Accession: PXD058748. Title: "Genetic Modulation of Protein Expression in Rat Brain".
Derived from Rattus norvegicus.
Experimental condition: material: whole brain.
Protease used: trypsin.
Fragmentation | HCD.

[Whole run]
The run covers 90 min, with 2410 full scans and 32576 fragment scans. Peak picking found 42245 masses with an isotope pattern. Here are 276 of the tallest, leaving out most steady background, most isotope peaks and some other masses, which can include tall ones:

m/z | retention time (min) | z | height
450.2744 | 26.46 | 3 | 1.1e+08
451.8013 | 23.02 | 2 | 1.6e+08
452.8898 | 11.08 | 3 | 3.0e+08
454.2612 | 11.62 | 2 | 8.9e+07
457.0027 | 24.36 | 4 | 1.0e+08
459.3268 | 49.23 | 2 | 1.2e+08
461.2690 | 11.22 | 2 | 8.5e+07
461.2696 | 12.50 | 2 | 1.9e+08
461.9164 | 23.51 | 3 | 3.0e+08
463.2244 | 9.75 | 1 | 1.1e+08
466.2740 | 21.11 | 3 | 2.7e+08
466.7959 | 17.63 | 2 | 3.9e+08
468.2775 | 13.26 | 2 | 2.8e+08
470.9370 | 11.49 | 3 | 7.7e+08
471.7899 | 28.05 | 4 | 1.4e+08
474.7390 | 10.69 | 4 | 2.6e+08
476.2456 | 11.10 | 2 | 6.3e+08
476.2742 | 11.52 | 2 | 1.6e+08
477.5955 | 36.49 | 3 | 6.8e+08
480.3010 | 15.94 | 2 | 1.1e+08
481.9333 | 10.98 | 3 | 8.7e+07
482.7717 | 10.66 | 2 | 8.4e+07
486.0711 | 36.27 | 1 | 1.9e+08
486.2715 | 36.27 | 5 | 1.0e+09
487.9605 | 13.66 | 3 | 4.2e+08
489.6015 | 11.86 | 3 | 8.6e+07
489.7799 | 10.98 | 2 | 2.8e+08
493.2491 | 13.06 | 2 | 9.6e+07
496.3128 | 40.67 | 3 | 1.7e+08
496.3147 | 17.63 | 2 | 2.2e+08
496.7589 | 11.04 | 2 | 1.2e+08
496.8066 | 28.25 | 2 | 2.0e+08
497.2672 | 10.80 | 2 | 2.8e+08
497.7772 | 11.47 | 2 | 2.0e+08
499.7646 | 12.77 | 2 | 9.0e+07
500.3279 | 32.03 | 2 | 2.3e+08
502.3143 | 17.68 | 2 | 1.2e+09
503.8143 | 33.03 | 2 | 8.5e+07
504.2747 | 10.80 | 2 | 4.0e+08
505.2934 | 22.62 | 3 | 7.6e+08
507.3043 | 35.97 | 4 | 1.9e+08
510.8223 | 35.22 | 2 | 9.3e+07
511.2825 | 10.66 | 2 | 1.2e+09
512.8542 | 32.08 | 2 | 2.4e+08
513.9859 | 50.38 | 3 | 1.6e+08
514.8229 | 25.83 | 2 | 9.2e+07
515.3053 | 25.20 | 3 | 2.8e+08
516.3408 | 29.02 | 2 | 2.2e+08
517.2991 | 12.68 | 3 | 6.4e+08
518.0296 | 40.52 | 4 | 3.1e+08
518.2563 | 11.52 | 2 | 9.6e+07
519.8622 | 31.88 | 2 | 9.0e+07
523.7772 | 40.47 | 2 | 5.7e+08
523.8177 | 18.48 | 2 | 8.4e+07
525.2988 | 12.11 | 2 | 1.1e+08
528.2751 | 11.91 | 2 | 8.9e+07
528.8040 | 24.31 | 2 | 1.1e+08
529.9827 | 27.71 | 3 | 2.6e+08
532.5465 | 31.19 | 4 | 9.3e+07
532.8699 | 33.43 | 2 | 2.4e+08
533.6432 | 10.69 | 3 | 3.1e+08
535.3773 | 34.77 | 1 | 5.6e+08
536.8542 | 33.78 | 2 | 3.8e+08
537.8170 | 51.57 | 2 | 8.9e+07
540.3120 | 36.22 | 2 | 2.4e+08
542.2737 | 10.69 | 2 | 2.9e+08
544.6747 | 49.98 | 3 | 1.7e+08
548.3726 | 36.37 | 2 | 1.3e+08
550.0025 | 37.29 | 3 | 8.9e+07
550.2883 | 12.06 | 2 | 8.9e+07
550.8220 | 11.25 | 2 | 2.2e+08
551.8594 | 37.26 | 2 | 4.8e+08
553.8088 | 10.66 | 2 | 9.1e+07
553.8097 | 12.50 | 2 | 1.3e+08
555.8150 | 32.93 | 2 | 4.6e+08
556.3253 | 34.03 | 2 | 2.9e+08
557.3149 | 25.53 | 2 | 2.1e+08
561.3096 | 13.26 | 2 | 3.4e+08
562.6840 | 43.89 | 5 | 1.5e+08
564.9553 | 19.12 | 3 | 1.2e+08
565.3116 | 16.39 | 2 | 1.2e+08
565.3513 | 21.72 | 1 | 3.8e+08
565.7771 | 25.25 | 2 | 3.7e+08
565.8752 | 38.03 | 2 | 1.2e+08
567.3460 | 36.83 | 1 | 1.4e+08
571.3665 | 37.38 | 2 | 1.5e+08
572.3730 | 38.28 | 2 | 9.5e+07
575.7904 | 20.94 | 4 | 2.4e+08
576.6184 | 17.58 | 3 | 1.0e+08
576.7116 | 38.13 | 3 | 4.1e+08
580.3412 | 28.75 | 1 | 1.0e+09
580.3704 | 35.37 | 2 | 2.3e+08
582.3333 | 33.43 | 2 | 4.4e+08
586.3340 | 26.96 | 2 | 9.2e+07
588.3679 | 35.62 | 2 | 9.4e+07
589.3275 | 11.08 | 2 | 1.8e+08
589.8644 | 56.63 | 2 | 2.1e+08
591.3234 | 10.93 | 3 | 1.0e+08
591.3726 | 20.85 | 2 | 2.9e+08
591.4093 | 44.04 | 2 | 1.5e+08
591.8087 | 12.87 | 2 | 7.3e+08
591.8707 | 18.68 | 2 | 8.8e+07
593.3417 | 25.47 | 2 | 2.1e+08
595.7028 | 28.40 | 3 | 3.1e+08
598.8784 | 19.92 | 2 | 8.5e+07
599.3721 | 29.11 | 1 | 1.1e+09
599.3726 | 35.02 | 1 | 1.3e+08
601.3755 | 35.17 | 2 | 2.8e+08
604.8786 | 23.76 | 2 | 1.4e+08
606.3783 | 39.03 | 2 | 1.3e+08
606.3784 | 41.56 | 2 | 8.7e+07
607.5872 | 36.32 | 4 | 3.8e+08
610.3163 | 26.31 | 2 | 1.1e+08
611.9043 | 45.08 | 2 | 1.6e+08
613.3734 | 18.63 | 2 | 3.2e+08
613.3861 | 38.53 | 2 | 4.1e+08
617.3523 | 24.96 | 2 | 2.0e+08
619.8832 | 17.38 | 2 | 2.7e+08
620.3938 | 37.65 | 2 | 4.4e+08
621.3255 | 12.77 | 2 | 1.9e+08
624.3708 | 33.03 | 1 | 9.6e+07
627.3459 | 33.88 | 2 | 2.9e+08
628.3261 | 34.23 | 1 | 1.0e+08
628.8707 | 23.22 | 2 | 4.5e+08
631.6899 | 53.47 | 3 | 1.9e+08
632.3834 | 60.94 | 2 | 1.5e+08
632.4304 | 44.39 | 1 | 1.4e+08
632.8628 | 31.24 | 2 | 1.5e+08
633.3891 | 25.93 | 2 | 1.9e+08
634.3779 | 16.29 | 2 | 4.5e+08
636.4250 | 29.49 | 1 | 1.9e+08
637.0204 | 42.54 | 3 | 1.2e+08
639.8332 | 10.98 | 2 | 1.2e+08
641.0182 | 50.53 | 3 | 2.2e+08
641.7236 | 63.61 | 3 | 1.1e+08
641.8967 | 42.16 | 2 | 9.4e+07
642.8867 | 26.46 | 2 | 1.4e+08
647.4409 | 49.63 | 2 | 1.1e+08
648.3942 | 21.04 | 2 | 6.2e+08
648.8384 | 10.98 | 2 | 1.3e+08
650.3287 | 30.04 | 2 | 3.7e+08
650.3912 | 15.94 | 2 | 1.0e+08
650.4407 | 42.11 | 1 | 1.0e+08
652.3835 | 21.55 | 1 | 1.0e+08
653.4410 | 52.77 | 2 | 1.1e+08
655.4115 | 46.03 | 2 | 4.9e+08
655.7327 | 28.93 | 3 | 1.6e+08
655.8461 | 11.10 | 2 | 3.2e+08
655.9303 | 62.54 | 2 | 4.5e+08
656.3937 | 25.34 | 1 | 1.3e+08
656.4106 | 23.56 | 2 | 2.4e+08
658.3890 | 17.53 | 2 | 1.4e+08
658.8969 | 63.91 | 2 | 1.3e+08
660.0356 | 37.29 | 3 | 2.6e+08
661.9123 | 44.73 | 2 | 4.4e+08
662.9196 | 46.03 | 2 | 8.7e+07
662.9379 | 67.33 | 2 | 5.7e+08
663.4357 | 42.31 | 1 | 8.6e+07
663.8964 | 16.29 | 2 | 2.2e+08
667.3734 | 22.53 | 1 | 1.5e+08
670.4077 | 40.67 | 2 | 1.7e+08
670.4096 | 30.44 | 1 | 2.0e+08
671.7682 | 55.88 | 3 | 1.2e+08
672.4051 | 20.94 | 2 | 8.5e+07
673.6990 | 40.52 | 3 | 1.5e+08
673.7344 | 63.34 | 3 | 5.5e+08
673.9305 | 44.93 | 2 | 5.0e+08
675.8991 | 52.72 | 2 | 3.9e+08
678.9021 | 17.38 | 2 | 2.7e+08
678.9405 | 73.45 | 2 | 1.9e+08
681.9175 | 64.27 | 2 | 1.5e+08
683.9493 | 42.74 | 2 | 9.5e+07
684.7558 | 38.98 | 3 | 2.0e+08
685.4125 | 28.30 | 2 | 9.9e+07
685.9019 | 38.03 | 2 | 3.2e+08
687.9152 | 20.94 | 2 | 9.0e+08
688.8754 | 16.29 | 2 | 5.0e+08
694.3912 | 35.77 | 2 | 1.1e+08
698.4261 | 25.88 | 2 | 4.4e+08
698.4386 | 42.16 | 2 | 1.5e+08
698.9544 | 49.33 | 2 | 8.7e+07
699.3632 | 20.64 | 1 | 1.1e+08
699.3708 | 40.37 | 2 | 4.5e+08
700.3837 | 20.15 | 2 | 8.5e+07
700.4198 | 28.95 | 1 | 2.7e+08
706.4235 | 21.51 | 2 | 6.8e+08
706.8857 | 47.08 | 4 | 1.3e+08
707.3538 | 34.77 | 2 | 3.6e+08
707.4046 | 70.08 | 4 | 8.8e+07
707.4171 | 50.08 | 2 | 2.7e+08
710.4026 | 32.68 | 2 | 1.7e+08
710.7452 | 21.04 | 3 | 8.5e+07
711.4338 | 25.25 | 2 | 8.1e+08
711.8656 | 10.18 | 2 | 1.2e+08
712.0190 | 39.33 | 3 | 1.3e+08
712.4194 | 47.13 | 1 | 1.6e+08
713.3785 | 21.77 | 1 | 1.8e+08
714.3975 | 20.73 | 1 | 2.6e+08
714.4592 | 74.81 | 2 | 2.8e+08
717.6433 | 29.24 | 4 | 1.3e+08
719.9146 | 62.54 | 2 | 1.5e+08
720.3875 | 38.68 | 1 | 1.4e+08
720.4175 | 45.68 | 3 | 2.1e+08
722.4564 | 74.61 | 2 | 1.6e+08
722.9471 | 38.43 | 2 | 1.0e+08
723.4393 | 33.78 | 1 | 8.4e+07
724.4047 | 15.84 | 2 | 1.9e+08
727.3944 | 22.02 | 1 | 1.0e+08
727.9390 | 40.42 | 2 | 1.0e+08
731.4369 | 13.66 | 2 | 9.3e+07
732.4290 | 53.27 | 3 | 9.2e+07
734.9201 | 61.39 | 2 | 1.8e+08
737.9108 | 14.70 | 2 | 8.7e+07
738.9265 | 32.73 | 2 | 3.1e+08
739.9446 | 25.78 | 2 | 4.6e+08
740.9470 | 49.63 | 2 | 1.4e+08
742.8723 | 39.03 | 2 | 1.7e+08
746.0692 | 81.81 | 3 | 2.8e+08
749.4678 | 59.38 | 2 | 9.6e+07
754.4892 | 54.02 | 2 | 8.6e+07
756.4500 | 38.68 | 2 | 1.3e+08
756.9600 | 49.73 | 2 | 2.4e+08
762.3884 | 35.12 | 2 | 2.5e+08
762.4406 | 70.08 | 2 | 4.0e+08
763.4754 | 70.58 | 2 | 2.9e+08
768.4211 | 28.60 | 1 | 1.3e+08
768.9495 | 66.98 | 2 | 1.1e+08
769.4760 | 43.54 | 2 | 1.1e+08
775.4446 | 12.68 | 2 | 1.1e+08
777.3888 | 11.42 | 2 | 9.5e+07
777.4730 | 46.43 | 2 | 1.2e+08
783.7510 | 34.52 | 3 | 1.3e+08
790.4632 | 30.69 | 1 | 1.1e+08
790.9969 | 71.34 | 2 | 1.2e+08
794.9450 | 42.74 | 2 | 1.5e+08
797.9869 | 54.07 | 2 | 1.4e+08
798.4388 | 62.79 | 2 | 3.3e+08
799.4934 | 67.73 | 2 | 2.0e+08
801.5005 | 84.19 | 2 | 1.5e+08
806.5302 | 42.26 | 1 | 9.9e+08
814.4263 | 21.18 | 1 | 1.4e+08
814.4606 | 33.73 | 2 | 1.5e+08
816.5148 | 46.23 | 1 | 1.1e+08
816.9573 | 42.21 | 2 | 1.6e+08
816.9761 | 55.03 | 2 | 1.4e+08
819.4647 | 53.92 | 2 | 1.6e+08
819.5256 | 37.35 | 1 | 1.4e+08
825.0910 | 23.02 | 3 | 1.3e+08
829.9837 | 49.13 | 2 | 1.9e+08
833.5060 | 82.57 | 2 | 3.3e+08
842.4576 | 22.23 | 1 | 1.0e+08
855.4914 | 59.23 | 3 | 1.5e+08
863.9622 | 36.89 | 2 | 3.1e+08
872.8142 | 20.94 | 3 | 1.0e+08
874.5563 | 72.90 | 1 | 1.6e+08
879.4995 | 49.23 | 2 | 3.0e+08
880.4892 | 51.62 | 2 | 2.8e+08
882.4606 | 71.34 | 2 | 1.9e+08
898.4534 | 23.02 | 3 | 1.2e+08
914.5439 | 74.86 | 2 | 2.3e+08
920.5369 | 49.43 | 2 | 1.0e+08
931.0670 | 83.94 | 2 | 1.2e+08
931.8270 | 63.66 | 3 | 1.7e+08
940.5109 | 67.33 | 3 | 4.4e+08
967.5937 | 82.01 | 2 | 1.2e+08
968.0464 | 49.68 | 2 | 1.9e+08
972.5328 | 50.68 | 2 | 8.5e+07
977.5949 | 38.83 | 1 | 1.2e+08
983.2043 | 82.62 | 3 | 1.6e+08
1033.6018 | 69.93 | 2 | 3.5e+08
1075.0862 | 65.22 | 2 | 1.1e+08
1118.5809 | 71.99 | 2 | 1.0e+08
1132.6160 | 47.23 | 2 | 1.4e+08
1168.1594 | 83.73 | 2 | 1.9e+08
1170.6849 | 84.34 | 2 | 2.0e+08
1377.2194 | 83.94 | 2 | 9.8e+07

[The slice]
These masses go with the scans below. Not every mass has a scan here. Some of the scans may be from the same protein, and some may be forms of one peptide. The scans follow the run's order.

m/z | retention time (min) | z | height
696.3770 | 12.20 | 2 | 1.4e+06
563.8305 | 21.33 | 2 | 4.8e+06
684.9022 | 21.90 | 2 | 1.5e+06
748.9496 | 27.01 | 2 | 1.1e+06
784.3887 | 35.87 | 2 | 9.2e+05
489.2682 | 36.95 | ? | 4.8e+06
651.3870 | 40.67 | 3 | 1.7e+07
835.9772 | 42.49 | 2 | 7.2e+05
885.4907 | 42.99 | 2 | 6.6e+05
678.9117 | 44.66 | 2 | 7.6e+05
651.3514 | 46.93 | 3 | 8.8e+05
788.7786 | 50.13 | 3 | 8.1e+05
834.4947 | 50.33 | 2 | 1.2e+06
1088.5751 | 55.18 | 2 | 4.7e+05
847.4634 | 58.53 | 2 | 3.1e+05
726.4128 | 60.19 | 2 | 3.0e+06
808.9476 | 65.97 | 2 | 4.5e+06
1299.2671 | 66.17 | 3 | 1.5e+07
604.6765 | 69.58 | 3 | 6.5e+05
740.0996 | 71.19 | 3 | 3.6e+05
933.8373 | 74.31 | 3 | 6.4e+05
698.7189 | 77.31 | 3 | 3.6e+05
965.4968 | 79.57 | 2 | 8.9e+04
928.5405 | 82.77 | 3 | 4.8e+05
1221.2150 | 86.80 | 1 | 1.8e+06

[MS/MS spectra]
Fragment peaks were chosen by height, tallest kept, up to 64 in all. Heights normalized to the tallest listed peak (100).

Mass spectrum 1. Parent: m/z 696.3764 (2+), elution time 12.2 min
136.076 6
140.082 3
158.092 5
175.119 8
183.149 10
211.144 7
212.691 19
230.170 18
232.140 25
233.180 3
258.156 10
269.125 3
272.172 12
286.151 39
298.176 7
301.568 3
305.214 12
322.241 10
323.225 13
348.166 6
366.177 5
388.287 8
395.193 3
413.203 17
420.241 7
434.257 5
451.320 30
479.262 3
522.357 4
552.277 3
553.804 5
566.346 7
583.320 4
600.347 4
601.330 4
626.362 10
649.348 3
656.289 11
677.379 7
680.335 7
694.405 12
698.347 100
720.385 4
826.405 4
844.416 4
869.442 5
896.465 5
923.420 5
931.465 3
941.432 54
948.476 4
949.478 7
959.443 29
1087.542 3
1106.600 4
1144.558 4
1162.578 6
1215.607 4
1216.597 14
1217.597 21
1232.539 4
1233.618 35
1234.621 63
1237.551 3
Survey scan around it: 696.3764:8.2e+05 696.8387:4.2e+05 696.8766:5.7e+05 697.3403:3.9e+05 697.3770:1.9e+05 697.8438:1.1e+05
Assigned peaks: 698.35 b6, 941.43 b8, 286.15 b2, 451.32 y1, 413.20 PLSD internal, 305.21 whole tag, 694.41 y3, 656.29 PLSDQD internal, 258.16 a2, 566.35 y2, 680.34 b6-H2O, 298.18 PLS internal, 677.38 y3-NH3, 366.18 b3-NH3, 923.42 b8-H2O, 896.47 y5, 553.80 y7++, 1106.60 y7, 583.32 b5, 826.41 b7, 269.13 b2-NH3, 479.26 b4-NH3
Best hit: [+42.0106]-SRPLSDQDK[+304.2071]
Reliability: very strong

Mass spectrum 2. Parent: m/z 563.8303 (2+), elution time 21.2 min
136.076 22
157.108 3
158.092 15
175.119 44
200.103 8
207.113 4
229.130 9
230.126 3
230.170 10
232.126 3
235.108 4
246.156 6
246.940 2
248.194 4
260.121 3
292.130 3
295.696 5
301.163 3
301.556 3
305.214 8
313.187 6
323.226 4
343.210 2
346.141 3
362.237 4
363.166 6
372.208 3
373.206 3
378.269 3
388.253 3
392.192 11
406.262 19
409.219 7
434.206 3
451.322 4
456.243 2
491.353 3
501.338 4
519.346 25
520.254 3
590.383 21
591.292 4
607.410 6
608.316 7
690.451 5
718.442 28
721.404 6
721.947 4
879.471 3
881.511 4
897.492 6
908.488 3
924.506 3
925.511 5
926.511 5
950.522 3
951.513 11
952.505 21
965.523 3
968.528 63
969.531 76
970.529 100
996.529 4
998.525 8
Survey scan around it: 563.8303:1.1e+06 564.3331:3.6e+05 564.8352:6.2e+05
Assigned peaks: 175.12 y1, 718.44 b4, 519.35 b2, 136.08 immonium Y, 590.38 b3, 406.26 b1, 158.09 y1-NH3, 392.19 y3-NH3, 229.13 y2-NH3, 305.21 whole tag, 608.32 y5, 409.22 y3, 363.17 AQY internal, 246.16 y2, 313.19 IAQ internal, 721.40 y6, 690.45 a4, 501.34 b2-H2O, 881.51 b5, 591.29 y5-NH3, 434.21 AQYA internal, 491.35 a2, 157.11 y1-H2O, 520.25 y4-NH3, 378.27 a1
Best hit: [+304.2071]-TIAQYAR
Reliability: very strong

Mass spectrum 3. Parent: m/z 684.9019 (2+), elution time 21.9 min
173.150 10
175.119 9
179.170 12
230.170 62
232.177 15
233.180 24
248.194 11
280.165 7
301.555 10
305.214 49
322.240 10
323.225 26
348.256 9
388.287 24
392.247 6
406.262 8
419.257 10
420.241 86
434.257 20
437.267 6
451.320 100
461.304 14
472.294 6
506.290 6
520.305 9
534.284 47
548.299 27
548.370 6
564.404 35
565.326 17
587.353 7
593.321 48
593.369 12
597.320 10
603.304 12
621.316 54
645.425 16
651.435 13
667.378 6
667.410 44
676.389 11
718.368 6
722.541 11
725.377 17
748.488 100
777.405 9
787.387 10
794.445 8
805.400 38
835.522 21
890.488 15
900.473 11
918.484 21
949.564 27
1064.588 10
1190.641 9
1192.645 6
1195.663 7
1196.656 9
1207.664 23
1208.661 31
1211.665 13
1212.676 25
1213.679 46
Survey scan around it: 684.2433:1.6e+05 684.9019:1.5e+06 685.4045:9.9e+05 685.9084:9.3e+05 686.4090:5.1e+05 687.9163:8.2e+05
Assigned peaks: 748.49 y4, 451.32 y1, 420.24 b1, 621.32 b3, 305.21 whole tag, 593.32 a3, 534.28 b2, 805.40 b5, 564.40 y2, 949.56 y6, 918.48 b6, 835.52 y5, 890.49 a6, 651.44 y3, 603.30 b3-H2O, 900.47 b6-H2O, 676.39 parent-NH3++, 787.39 b5-H2O, 777.41 a5, 718.37 b4, 392.25 a1, 506.29 a2
Best hit: [+304.2071]-DNSPSLK[+304.2071]
Reliability: very strong

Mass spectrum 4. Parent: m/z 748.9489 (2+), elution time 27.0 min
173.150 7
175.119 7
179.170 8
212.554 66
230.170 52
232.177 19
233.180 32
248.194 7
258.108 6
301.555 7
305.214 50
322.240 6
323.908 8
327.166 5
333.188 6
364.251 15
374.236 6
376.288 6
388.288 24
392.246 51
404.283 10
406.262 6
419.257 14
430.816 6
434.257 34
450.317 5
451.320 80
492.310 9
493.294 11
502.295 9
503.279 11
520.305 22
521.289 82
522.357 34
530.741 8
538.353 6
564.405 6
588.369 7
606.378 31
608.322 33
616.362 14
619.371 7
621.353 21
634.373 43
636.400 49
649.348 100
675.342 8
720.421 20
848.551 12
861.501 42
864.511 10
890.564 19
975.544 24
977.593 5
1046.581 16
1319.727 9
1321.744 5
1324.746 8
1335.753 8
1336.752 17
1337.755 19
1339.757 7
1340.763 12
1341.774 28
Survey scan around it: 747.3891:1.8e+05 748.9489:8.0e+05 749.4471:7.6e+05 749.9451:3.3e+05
Assigned peaks: 649.35 b3, 451.32 y1, 392.25 b1, 305.21 whole tag, 636.40 y3, 861.50 b5, 522.36 y2, 975.54 b6, 520.31 b2, 621.35 a3, 1046.58 b7, 364.25 a1, 848.55 y5, 503.28 b2-NH3, 502.30 b2-H2O, 492.31 a2, 619.37 y3-NH3, 977.59 y6
Best hit: [+304.2071]-SQEVINAK[+304.2071]
Reliability: very strong

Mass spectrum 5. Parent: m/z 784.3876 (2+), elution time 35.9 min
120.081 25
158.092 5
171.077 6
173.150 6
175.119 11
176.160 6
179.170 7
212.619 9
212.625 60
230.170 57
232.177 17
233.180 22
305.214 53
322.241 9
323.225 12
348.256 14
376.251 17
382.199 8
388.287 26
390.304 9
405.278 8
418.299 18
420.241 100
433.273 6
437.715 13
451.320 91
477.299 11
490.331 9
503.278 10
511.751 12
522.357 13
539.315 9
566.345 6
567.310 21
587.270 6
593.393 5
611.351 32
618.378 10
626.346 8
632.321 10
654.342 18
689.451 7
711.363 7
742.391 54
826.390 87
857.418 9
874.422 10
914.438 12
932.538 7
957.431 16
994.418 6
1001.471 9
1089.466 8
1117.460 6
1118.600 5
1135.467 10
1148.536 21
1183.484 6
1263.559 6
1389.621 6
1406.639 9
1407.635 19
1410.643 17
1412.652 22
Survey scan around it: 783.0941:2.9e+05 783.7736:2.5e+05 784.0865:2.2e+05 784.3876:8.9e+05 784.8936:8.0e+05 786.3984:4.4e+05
Assigned peaks: 420.24 b1, 451.32 y1, 826.39 b5, 742.39 y3, 305.21 whole tag, 611.35 y2, 120.08 immonium F, 1148.54 y7, 567.31 b2, 654.34 b3, 957.43 b6, 914.44 y5, 539.32 a2, 857.42 y4, 1001.47 y6, 1089.47 a7, 626.35 a3, 711.36 b4, 1117.46 b7
Best hit: [+304.2071]-DFSGDMC[+57.0215]K[+304.2071]
Reliability: very strong

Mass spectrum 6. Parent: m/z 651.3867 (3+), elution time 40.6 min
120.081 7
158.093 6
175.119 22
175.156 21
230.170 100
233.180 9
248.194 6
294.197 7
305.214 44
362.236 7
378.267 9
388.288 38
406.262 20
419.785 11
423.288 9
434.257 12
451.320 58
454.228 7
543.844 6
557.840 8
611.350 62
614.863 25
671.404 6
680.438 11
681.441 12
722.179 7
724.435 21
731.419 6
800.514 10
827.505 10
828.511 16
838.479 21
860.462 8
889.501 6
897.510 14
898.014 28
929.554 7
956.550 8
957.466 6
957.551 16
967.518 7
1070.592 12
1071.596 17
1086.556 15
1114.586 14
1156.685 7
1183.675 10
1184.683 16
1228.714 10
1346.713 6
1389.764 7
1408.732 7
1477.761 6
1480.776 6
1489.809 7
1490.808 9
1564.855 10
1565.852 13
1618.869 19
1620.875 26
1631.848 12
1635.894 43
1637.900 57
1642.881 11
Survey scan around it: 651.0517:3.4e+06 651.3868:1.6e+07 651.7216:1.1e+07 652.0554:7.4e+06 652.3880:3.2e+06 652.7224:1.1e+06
Assigned peaks: 611.35 y2, 451.32 y1, 305.21 whole tag, 614.86 b5++, 838.48 y4, 724.44 y3, 406.26 b1, 1114.59 y6, 419.79 b2++, 1228.71 b5, 378.27 a1, 557.84 b4++, 120.08 immonium F, 967.52 y5, 671.40 b6++
Best hit: [+304.2071]-TK[+304.2071]FENLC[+57.0215]K[+304.2071]
Reliability: very strong

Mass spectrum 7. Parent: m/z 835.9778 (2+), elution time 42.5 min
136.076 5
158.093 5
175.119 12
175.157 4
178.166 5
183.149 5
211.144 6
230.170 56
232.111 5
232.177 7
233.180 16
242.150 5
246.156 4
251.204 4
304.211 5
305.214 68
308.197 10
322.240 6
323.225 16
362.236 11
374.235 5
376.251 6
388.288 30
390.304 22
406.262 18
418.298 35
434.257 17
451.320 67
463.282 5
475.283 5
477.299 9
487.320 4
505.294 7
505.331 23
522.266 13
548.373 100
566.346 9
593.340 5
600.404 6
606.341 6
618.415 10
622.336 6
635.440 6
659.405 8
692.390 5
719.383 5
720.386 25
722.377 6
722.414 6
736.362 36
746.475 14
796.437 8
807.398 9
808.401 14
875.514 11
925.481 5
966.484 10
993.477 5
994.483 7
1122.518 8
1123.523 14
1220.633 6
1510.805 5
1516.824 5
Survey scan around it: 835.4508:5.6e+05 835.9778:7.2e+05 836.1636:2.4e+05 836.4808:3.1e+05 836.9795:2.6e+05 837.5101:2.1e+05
Assigned peaks: 305.21 whole tag, 451.32 y1, 418.30 b1, 505.33 b2, 390.30 a1, 746.48 b4, 875.51 b5, 618.42 b3, 566.35 y2, 796.44 y4, 600.40 b3-H2O, 1220.63 b8, 925.48 y5, 487.32 b2-H2O
Best hit: [+304.2071]-LSLQETEDK[+304.2071]
Reliability: very strong
Probably mixed in: [+304.2071]-GC[+57.0215]VDAWEPK[+304.2071] (2+, m/z 835.45): 522.27 b2, 548.37 y2, 736.36 b4, 807.40 b5, 993.48 b6, 1122.52 b7

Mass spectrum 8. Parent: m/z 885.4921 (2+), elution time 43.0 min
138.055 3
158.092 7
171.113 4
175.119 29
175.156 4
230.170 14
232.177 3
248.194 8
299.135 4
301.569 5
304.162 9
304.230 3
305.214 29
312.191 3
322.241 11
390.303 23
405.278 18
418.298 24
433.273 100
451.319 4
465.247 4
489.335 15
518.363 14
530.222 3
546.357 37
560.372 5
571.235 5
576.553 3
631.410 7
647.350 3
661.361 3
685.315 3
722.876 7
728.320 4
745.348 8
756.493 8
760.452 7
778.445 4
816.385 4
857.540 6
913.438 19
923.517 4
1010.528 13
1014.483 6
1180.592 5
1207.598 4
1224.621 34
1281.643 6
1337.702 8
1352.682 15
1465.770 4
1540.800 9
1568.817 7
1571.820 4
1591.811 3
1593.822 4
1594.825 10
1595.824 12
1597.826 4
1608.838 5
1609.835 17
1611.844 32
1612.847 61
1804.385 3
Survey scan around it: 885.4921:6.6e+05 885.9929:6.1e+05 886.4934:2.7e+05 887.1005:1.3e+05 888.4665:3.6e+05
Assigned peaks: 433.27 b1, 546.36 b2, 1224.62 y11, 305.21 whole tag, 175.12 y1, 913.44 y8, 405.28 a1, 518.36 a2, 304.16 y2, 745.35 y6, 1337.70 y12, 756.49 b4, 158.09 y1-NH3, 857.54 b5, 1014.48 y9, 571.24 PTNEE internal, 728.32 y6-NH3, 1207.60 y11-NH3, 816.39 y7, 312.19 PLT internal, 530.22 y4-NH3
Best hit: [+304.2071]-QLPLTPAPTNEER
Reliability: very strong

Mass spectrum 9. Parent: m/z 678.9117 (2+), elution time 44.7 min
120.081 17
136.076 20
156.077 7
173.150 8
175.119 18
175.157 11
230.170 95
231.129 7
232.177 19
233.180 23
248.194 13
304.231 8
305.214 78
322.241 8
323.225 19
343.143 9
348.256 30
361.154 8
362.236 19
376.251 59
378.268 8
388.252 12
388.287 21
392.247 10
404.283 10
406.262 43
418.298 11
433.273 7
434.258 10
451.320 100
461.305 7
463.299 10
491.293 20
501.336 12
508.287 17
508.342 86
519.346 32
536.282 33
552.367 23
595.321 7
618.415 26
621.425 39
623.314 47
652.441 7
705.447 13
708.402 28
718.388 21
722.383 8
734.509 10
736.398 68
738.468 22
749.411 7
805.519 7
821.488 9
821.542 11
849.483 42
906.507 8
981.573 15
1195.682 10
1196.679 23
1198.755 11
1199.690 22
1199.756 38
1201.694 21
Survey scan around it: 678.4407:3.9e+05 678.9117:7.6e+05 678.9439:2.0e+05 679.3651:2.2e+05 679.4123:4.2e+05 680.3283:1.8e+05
Assigned peaks: 451.32 y1, 508.34 y2, 305.21 whole tag, 736.40 b4, 376.25 b1, 623.31 b3, 849.48 b5, 621.43 y3, 536.28 b2, 348.26 a1, 708.40 a4, 718.39 b4-H2O, 491.29 y6++, 508.29 a2, 981.57 y6, 821.54 y5, 734.51 y4, 343.14 C[+57.0215]SL-H2O internal, 821.49 a5, 361.15 C[+57.0215]SL internal, 906.51 b6, 595.32 a3
Best hit: [+304.2071]-AC[+57.0215]SLLGK[+304.2071]
Reliability: weak
Alternative assignments: [+304.2071]-AC[+57.0215]SILGK[+304.2071] [weak]
The I/L forms fit the peaks equally well.

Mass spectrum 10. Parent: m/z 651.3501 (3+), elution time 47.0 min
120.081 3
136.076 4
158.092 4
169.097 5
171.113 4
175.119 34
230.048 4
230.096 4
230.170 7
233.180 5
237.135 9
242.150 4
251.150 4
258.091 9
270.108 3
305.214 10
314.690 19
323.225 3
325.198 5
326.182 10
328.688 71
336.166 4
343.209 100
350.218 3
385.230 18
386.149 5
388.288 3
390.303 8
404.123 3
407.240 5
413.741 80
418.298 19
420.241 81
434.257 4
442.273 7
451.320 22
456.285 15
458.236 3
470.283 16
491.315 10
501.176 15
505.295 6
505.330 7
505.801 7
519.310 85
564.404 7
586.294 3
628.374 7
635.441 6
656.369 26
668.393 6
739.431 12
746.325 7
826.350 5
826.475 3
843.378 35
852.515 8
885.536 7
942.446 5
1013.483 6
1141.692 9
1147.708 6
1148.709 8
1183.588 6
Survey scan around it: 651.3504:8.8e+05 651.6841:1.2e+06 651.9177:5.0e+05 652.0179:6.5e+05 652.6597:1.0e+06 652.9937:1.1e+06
Assigned peaks: 343.21 y3, 519.31 b2, 420.24 b1, 413.74 b5++, 328.69 b3++, 843.38 y7, 175.12 y1, 656.37 b3, 385.23 b4++, 470.28 b6++, 501.18 PC[+57.0215]QD internal, 305.21 whole tag, 491.32 a2, 326.18 y3-NH3, 237.14 VH internal, 258.09 PC[+57.0215] internal, 628.37 a3, 746.33 y6, 505.80 b7++, 1183.59 y11, 1013.48 y9, 325.20 y3-H2O, 407.24 VHLG internal, 942.45 y8, 169.10 PA internal, 826.35 y7-NH3, 386.15 PC[+57.0215]Q internal, 230.10 PC[+57.0215]-CO internal, 158.09 y1-NH3, 171.11 LG internal, 242.15 GLA internal, 251.15 HL internal, 404.12 C[+57.0215]QD internal, 826.48 b5, 350.22 VHL internal, 586.29 y5, 458.24 y4
Best hit: [+304.2071]-DVHLGLAVPC[+57.0215]QDPAR
Reliability: very strong

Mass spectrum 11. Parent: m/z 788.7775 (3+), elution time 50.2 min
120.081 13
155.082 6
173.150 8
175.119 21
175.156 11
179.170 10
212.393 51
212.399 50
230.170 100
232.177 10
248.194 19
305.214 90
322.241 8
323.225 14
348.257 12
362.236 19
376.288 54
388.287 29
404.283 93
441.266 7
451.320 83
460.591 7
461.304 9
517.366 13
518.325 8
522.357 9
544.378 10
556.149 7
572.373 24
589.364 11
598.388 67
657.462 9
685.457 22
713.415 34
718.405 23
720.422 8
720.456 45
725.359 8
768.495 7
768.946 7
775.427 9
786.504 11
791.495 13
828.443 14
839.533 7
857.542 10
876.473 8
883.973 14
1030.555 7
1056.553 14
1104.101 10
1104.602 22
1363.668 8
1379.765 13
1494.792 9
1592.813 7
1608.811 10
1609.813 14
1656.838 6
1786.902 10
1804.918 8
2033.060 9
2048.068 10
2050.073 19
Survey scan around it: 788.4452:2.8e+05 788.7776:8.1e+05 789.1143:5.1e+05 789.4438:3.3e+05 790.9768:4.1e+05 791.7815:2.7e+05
Assigned peaks: 404.28 b1, 305.21 whole tag, 451.32 y1, 598.39 y2, 376.29 a1, 713.42 y3, 718.41 b5, 828.44 y4, 883.97 b12++, 1056.55 y6, 120.08 immonium F, 589.36 b4, 461.30 b2, 775.43 b6, 720.42 EGTK[+304.2071] internal, 876.47 b7, 518.33 b3, 768.95 b10++
Best hit: [+304.2071]-VGGAEGTK[+304.2071]LDDDFK[+304.2071]
Reliability: very strong

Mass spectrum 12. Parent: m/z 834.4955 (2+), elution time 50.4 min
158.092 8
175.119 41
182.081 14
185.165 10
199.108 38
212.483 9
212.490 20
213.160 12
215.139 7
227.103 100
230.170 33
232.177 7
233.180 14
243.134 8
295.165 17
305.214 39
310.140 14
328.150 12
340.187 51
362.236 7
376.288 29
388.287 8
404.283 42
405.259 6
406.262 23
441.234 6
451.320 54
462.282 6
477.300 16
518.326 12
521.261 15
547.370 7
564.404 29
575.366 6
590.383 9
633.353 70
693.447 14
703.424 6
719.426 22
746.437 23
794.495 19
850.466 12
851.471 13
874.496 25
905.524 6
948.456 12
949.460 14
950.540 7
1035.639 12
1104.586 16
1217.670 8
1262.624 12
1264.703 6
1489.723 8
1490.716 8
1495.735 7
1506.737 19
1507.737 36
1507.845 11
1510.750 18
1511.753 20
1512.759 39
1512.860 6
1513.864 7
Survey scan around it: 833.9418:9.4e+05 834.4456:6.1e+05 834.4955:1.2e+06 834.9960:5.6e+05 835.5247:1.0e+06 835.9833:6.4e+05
Assigned peaks: 633.35 b3, 451.32 y1, 404.28 b1, 305.21 whole tag, 376.29 a1, 564.40 y2, 874.50 b5, 746.44 b4, 794.50 y4, 1104.59 b7, 693.45 y3, 1035.64 y6, 518.33 b2, 1217.67 b8, 905.52 y5-NH3, 1264.70 y8
Best hit: [+304.2071]-VNDLQTELK[+304.2071]
Reliability: very strong

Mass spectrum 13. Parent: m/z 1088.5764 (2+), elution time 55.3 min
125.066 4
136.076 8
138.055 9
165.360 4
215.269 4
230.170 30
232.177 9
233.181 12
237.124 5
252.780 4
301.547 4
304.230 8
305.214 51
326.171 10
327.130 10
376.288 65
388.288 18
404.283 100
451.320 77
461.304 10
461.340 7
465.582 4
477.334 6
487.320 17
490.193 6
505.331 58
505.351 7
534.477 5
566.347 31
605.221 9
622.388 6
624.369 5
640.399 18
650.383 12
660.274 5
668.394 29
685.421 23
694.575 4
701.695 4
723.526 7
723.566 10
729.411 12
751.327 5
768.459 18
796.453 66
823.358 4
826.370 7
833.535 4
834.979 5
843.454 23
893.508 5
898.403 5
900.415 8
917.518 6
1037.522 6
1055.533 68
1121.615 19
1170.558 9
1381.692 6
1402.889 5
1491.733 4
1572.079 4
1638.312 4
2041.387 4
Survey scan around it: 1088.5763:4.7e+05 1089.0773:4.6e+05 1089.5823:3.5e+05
Assigned peaks: 404.28 b1, 451.32 y1, 1055.53 y6, 796.45 b4, 376.29 a1, 505.33 b2, 305.21 whole tag, 566.35 y2, 668.39 b3, 843.45 y4, 1121.62 b7, 640.40 a3, 768.46 a4, 487.32 b2-H2O, 650.38 b3-H2O, 729.41 y3, 326.17 PLD internal, 327.13 PDN internal, 605.22 PDNYD internal, 1170.56 y7, 136.08 immonium Y, 490.19 PDNY internal, 477.33 a2, 1037.52 y6-H2O, 893.51 b5, 1491.73 y10-NH3
Best hit: [+304.2071]-VTYQPLDPDNYDK[+304.2071]
Reliability: very strong

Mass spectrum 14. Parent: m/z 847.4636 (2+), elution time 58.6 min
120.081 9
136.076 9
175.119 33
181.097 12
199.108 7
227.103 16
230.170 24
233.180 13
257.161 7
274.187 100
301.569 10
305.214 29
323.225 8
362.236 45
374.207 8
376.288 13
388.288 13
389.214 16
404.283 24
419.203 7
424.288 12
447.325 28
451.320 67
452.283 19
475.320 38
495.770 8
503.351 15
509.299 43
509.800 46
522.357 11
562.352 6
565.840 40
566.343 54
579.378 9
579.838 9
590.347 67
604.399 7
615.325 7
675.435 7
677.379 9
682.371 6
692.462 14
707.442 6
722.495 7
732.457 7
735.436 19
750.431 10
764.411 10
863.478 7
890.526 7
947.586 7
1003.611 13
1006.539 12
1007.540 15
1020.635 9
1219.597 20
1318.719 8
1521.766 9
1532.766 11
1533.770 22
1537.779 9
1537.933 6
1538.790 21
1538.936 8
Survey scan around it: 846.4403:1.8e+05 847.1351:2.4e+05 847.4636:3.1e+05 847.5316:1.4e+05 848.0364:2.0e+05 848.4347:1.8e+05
Assigned peaks: 274.19 y2, 362.24 b1, 475.32 b2, 175.12 y1, 305.21 whole tag, 447.33 a2, 1219.60 y10, 735.44 b4, 389.21 y3, 136.08 immonium Y, 374.21 LPY internal, 257.16 y2-NH3, 947.59 b6, 707.44 a4
Best hit: [+304.2071]-GLPYLVNEDDVR
Reliability: strong

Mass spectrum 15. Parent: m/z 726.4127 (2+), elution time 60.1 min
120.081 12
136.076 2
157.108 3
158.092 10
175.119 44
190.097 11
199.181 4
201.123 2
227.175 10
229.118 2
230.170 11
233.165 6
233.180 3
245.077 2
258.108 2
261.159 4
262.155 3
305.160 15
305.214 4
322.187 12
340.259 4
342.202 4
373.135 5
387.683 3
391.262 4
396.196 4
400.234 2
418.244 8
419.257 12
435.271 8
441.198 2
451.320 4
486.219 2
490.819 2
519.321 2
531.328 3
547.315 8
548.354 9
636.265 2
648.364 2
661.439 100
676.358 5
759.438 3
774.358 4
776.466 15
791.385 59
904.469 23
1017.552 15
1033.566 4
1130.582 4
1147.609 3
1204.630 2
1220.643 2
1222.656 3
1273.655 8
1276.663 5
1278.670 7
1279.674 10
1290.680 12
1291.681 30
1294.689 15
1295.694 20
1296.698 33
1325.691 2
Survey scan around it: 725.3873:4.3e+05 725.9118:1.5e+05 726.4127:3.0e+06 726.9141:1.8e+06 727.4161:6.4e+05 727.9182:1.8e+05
Assigned peaks: 661.44 y5, 791.39 b4, 175.12 y1, 904.47 b5, 305.16 y2-NH3, 1017.55 b6, 776.47 y6, 120.08 immonium F, 419.26 b1, 322.19 y2, 158.09 y1-NH3, 227.18 IL internal, 548.35 y4, 418.24 y3-NH3, 435.27 y3, 547.32 b2, 233.17 LF-CO internal, 373.14 QED internal, 676.36 b3, 340.26 ILL internal, 261.16 LF internal, 342.20 DIL internal, 774.36 b4-NH3, 305.21 whole tag, 199.18 IL-CO internal, 1033.57 y8, 391.26 a1, 759.44 y6-NH3, 531.33 y4-NH3, 157.11 y1-H2O, 258.11 QE internal, 229.12 DI internal, 245.08 ED internal, 201.12 DI-CO internal, 648.36 a3, 519.32 a2, 486.22 QEDI internal
Best hit: [+304.2071]-NQEDILLFR
Reliability: very strong

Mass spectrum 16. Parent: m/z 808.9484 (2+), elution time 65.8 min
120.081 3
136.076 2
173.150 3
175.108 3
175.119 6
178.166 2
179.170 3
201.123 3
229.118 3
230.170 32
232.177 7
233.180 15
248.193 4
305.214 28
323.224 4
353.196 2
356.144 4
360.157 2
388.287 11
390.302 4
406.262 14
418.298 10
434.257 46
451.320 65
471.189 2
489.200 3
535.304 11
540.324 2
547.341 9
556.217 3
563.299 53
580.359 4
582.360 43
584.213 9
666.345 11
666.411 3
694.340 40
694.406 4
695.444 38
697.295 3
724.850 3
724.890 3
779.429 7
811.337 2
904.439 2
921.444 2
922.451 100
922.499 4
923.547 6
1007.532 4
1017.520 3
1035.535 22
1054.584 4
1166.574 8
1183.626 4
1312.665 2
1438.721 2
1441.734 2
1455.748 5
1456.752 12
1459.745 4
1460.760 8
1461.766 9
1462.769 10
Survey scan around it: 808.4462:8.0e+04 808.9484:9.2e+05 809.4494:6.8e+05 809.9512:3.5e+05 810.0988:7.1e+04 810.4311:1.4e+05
Assigned peaks: 922.45 b5, 451.32 y1, 563.30 b2, 434.26 b1, 582.36 y2, 694.34 b3, 695.44 y3, 305.21 whole tag, 1035.54 b6, 406.26 a1, 666.35 a3, 535.30 a2, 1166.57 b7, 923.55 y5, 229.12 LD internal, 489.20 EMLD internal, 201.12 LD-CO internal, 1017.52 b6-H2O, 360.16 MLD internal, 904.44 b5-H2O
Best hit: [+304.2071]-EEMLDIMK[+304.2071]
Reliability: very strong

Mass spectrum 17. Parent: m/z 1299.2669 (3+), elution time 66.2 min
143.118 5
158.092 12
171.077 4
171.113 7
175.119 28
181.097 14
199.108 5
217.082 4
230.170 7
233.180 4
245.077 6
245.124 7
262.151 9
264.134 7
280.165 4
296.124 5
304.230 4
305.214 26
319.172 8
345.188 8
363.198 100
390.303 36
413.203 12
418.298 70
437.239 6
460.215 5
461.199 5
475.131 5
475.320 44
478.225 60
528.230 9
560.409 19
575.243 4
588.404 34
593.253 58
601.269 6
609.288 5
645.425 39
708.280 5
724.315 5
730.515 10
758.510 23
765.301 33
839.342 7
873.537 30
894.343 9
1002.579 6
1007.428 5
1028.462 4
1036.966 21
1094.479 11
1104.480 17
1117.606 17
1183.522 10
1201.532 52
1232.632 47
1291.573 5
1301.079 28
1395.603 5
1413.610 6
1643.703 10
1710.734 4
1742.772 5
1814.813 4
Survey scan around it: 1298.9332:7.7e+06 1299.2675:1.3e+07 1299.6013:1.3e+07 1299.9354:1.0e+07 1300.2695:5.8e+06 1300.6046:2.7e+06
Assigned peaks: 363.20 y3, 418.30 b1, 478.23 y4, 593.25 y5, 1201.53 y11, 1232.63 b9, 475.32 b2, 645.43 b4, 390.30 a1, 588.40 b3, 765.30 y7, 873.54 b6, 175.12 y1, 305.21 whole tag, 758.51 b5, 560.41 a3, 1104.48 y10, 1117.61 b8, 181.10 PT-H2O internal, 413.20 DPTV internal, 158.09 y1-NH3, 1643.70 y15-CH4SO, 1183.52 y11-H2O, 730.52 a5, 528.23 PTVDD internal, 262.15 y2, 894.34 y8, 345.19 y3-H2O, 171.11 GL internal, 245.12 y2-NH3, 1002.58 b7, 1413.61 y13-CH4SO, 437.24 PPLE internal, 245.08 DE internal, 601.27 y11++, 609.29 PPLEGD internal, 199.11 PT internal, 460.22 y4-H2O, 1742.77 y16-CH4SO, 1007.43 y9, 143.12 GL-CO internal, 475.13 DEDD internal, 461.20 y4-NH3, 708.28 y6, 575.24 y5-H2O, 217.08 DT internal
Best hit: [+304.2071]-LGLGIDEDDPTVDDTSAAVTEEM[+15.9949]PPLEGDDDTSR
Reliability: very strong

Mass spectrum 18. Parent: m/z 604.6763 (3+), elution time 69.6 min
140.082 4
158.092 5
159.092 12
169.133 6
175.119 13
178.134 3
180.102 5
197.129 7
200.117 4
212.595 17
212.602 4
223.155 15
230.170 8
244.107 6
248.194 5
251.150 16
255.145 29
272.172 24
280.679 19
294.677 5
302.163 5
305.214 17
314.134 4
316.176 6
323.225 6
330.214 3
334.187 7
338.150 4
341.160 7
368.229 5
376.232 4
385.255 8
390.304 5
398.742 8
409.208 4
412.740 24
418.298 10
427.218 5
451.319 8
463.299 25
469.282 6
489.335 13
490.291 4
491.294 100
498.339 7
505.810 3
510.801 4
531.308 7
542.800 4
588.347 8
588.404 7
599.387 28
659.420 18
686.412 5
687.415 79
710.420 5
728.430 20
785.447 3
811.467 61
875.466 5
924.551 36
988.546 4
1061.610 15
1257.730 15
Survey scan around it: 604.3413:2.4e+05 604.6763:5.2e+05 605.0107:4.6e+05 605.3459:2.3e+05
Assigned peaks: 491.29 b1, 687.42 b3, 811.47 y7-CH4SO, 924.55 y8-CH4SO, 255.15 y2-NH3, 599.39 y5, 463.30 a1, 272.17 y2, 412.74 b4++, 728.43 y6, 659.42 a3, 305.21 whole tag, 251.15 HL internal, 223.16 HL-CO internal, 1257.73 y11-CH4SO, 1061.61 y9-CH4SO, 175.12 y1, 159.09 immonium W, 588.35 b2, 385.26 y3, 498.34 y4, 334.19 PVH internal, 197.13 PV internal, 469.28 b5++, 169.13 PV-CO internal, 368.23 y3-NH3, 875.47 y7, 158.09 y1-NH3, 710.42 y6-H2O, 988.55 y8, 542.80 b6++
Best hit: [+304.2071]-WPVHLM[+15.9949]ETLLPR
Reliability: very strong

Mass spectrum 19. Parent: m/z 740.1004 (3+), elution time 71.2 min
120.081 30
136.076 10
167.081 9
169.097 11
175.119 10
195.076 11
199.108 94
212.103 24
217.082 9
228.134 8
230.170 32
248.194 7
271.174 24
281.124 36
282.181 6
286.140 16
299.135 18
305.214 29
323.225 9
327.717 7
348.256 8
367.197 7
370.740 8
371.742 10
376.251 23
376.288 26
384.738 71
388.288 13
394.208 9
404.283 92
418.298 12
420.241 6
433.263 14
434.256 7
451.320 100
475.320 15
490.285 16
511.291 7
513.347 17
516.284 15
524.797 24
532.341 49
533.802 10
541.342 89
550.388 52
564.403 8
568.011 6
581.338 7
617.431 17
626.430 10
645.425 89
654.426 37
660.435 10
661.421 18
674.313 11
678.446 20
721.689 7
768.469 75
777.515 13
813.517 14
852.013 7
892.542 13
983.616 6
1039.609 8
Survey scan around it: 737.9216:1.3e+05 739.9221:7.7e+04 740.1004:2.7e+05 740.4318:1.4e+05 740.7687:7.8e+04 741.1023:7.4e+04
Assigned peaks: 451.32 y1, 404.28 b1, 541.34 b2, 768.47 b4, 384.74 b4++, 550.39 y2, 654.43 b3, 281.12 PNS-H2O internal, 120.08 immonium F, 305.21 whole tag, 376.29 a1, 212.10 NP internal, 271.17 b2++, 524.80 b7-H2O++, 678.45 y3, 299.14 PNS internal, 661.42 y3-NH3, 513.35 a2, 490.29 b6++, 433.26 b5++, 777.52 y4, 892.54 y5, 674.31 PNSLFD internal, 626.43 a3, 660.44 y3-H2O, 533.80 b7++, 1039.61 y6, 228.13 IN internal, 581.34 b8-H2O++, 327.72 b3++
Best hit: [+304.2071]-VHINPNSLFDVQVK[+304.2071]
Reliability: very strong

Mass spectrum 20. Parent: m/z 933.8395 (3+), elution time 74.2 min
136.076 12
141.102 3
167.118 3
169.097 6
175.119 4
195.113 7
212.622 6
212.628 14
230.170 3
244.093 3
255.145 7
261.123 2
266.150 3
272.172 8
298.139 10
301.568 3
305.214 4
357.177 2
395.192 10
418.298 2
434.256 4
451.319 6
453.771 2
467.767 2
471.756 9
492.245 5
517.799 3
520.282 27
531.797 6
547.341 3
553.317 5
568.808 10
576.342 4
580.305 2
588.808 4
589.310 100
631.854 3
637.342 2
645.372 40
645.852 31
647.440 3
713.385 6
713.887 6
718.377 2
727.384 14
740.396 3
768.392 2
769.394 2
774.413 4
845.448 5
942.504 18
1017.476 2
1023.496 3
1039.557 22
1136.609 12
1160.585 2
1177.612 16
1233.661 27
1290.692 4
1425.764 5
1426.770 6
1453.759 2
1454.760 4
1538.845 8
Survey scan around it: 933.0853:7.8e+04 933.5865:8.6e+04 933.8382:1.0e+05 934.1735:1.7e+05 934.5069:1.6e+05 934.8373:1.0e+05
Assigned peaks: 589.31 b8++, 645.37 y5, 645.85 b9++, 520.28 y9++, 1233.66 y11, 1039.56 y9, 942.50 y8, 1177.61 b8, 727.38 b10++, 1136.61 y10, 136.08 immonium Y, 395.19 PPAE internal, 568.81 y10++, 298.14 PAE internal, 471.76 y8++, 272.17 y2, 255.15 y2-NH3, 195.11 PP internal, 531.80 b7++, 169.10 PA internal, 1426.77 a10 13C, 845.45 y7, 1425.76 a10, 492.25 PPPAE internal, 305.21 whole tag, 175.12 y1, 1290.69 b9, 774.41 y6, 1454.76 b10 13C, 576.34 b2, 141.10 PA-CO internal, 244.09 QD internal, 167.12 PP-CO internal, 266.15 y4-NH3++, 357.18 LQD internal, 261.12 PY internal, 467.77 b6++, 580.31 b8-H2O++, 718.38 b10-H2O++, 1453.76 b10, 1160.59 b8-NH3, 637.34 b9-NH3++
Best hit: [+304.2071]-RDSSALQDLYIPPPPAEPYIPR
Reliability: very strong

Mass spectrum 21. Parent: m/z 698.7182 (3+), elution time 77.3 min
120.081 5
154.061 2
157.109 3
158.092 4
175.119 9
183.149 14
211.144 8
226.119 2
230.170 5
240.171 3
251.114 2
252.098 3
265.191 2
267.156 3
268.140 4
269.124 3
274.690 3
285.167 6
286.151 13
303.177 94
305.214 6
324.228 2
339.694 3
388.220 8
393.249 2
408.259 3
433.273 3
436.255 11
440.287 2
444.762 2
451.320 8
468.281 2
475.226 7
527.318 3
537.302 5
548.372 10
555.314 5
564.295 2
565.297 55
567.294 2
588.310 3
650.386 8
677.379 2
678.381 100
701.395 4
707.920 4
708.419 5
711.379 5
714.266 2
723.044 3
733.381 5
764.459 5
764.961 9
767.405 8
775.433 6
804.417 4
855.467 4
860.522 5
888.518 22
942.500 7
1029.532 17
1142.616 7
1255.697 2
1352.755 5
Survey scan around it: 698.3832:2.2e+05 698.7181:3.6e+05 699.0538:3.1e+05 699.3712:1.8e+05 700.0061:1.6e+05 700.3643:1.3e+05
Assigned peaks: 678.38 b3, 303.18 y2, 565.30 b2, 888.52 b5, 1029.53 y10-CH4SO, 183.15 LP-CO internal, 286.15 y2-NH3, 436.26 b1, 175.12 y1, 650.39 a3, 211.14 LP internal, 1142.62 y11-CH4SO, 475.23 y4, 942.50 y9-CH4SO, 285.17 y2-H2O, 305.21 whole tag, 775.43 b4, 1352.76 y13-CH4SO, 537.30 a2, 860.52 a5, 855.47 y8-CH4SO, 701.40 y6, 158.09 y1-NH3, 588.31 y5, 408.26 a1, 157.11 y1-H2O, 324.23 LPI internal, 1255.70 y12-CH4SO, 677.38 parent-CH4SO+++
Best hit: [+304.2071]-MELPIISSAM[+15.9949]LIGDQR
Reliability: strong

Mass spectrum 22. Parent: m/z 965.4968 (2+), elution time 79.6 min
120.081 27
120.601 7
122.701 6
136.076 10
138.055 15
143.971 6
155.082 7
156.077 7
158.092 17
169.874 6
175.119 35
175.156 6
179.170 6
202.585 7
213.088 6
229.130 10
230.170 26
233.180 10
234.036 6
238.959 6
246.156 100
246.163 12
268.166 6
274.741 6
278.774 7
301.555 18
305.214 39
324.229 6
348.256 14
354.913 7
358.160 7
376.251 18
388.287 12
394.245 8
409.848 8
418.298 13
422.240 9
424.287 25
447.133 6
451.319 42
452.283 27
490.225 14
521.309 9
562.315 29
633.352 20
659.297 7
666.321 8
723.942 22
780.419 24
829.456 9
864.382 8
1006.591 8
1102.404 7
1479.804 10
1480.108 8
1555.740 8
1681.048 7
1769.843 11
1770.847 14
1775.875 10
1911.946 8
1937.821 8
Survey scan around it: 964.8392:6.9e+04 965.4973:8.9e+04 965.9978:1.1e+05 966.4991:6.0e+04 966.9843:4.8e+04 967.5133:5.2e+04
Assigned peaks: 246.16 y2, 305.21 whole tag, 175.12 y1, 562.32 b3, 120.08 immonium F, 780.42 b5, 633.35 b4, 376.25 b1, 158.09 y1-NH3, 490.23 y4, 348.26 a1, 229.13 y2-NH3, 521.31 FIIF internal, 1006.59 b7
Best hit: [+304.2071]-AGEAFIIFATDEDAR
Reliability: strong

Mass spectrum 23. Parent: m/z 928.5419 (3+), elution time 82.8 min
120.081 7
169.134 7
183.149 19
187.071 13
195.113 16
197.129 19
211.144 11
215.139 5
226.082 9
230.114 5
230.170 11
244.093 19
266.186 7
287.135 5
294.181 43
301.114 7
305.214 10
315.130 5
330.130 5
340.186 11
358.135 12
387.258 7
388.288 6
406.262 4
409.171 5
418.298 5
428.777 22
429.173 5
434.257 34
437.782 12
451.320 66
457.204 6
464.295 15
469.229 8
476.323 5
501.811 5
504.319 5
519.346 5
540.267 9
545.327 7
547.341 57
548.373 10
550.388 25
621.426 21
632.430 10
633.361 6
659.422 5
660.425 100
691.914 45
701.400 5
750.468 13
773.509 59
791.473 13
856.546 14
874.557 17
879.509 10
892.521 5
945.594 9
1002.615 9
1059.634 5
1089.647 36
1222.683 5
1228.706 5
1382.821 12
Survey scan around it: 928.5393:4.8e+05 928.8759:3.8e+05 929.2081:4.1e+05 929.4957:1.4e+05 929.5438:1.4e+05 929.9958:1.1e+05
Assigned peaks: 660.43 b3, 451.32 y1, 773.51 b4, 547.34 b2, 691.91 y10++, 294.18 VPP internal, 1089.65 y7, 434.26 b1, 550.39 y2, 621.43 y3, 183.15 PI-CO internal, 244.09 EN internal, 197.13 VP internal, 874.56 b5, 195.11 PP internal, 856.55 b5-H2O, 750.47 y4, 187.07 GE internal, 1382.82 y10, 358.14 GGEN internal, 340.19 PIE internal, 211.14 PI internal, 305.21 whole tag, 879.51 y5, 632.43 a3, 226.08 EN-H2O internal, 540.27 PIEEA internal, 1002.62 b7, 945.59 b6, 469.23 PIEE internal, 545.33 y7++, 301.11 GEN internal, 169.13 VP-CO internal, 633.36 PPVPIE internal, 315.13 AGGE internal, 287.14 TAGG internal, 504.32 PPVPI internal, 330.13 EEA internal, 230.11 TAG internal, 519.35 a2, 1059.63 b8, 215.14 IT internal, 406.26 a1
Best hit: [+304.2071]-ELIITAGGENVPPVPIEEAVK[+304.2071]
Reliability: very strong

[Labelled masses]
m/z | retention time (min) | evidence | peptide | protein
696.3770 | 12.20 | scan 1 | [+42.0106]-SRPLSDQDK[+304.2071] | Pygm
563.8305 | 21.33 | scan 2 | [+304.2071]-TIAQYAR | Pygm
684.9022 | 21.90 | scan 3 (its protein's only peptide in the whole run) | [+304.2071]-DNSPSLK[+304.2071] | Cmip (rests on one peptide)
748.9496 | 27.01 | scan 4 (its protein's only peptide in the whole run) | [+304.2071]-SQEVINAK[+304.2071] | Fam110b (rests on one peptide)
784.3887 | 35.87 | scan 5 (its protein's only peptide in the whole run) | [+304.2071]-DFSGDMC[+57.0215]K[+304.2071] | Ubtf (rests on one peptide)
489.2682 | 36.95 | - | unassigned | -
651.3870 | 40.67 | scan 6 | [+304.2071]-TK[+304.2071]FENLC[+57.0215]K[+304.2071] | Hsp90aa1
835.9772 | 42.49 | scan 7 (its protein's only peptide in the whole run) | [+304.2071]-LSLQETEDK[+304.2071] | Gpr108 (rests on one peptide)
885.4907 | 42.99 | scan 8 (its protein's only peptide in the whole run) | [+304.2071]-QLPLTPAPTNEER | Was (rests on one peptide)
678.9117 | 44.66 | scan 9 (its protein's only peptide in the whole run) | [+304.2071]-AC[+57.0215]SLLGK[+304.2071] (I or L uncertain) | Dars2 (rests on one peptide)
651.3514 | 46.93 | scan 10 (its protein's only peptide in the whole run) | [+304.2071]-DVHLGLAVPC[+57.0215]QDPAR | Ufsp1 (rests on one peptide)
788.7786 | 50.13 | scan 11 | [+304.2071]-VGGAEGTK[+304.2071]LDDDFK[+304.2071] | Sh3gl2
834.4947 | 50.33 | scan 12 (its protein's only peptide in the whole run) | [+304.2071]-VNDLQTELK[+304.2071] | Lmtk2 (rests on one peptide)
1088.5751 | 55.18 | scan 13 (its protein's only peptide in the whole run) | [+304.2071]-VTYQPLDPDNYDK[+304.2071] | Pfkfb2 (rests on one peptide)
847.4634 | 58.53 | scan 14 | [+304.2071]-GLPYLVNEDDVR | Rbm12b
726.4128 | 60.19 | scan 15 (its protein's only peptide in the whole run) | [+304.2071]-NQEDILLFR | Upf3b (rests on one peptide)
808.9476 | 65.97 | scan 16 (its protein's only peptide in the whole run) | [+304.2071]-EEMLDIMK[+304.2071] | Kcnip2 (or a close relative) (rests on one peptide)
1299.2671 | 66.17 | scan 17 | [+304.2071]-LGLGIDEDDPTVDDTSAAVTEEM[+15.9949]PPLEGDDDTSR | Hsp90aa1
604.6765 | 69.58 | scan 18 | [+304.2071]-WPVHLM[+15.9949]ETLLPR | Pygm
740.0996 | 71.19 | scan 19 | [+304.2071]-VHINPNSLFDVQVK[+304.2071] | Pygm
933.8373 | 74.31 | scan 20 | [+304.2071]-RDSSALQDLYIPPPPAEPYIPR | Cnksr2
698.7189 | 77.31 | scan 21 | [+304.2071]-MELPIISSAM[+15.9949]LIGDQR | Acsbg1
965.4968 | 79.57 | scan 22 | [+304.2071]-AGEAFIIFATDEDAR | Rbm12b
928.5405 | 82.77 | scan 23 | [+304.2071]-ELIITAGGENVPPVPIEEAVK[+304.2071] | Acsbg1
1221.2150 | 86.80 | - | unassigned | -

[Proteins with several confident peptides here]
- Scans 1, 2, 18 and 19: 4 peptides of Alpha-1,4 glucan phosphorylase (Pygm, G3V8V3). These scans cover residues 2-10, 406-417, 574-587 and 835-841 of its 860 residues.
- Scans 6 and 17: 2 peptides of Heat shock protein HSP 90-alpha (Hsp90aa1, P82995). These scans cover residues 567-574 and 695-728 of its 733 residues.
- Scans 14 and 22: 2 peptides of RNA binding motif protein 12B (Rbm12b, D3ZM54). These scans cover residues 40-54 and 160-171 of its 843 residues.
- Scans 21 and 23: 2 peptides of Long-chain-fatty-acid--CoA ligase ACSBG1 (Acsbg1, Q924N5). These scans cover residues 565-601 of its 721 residues.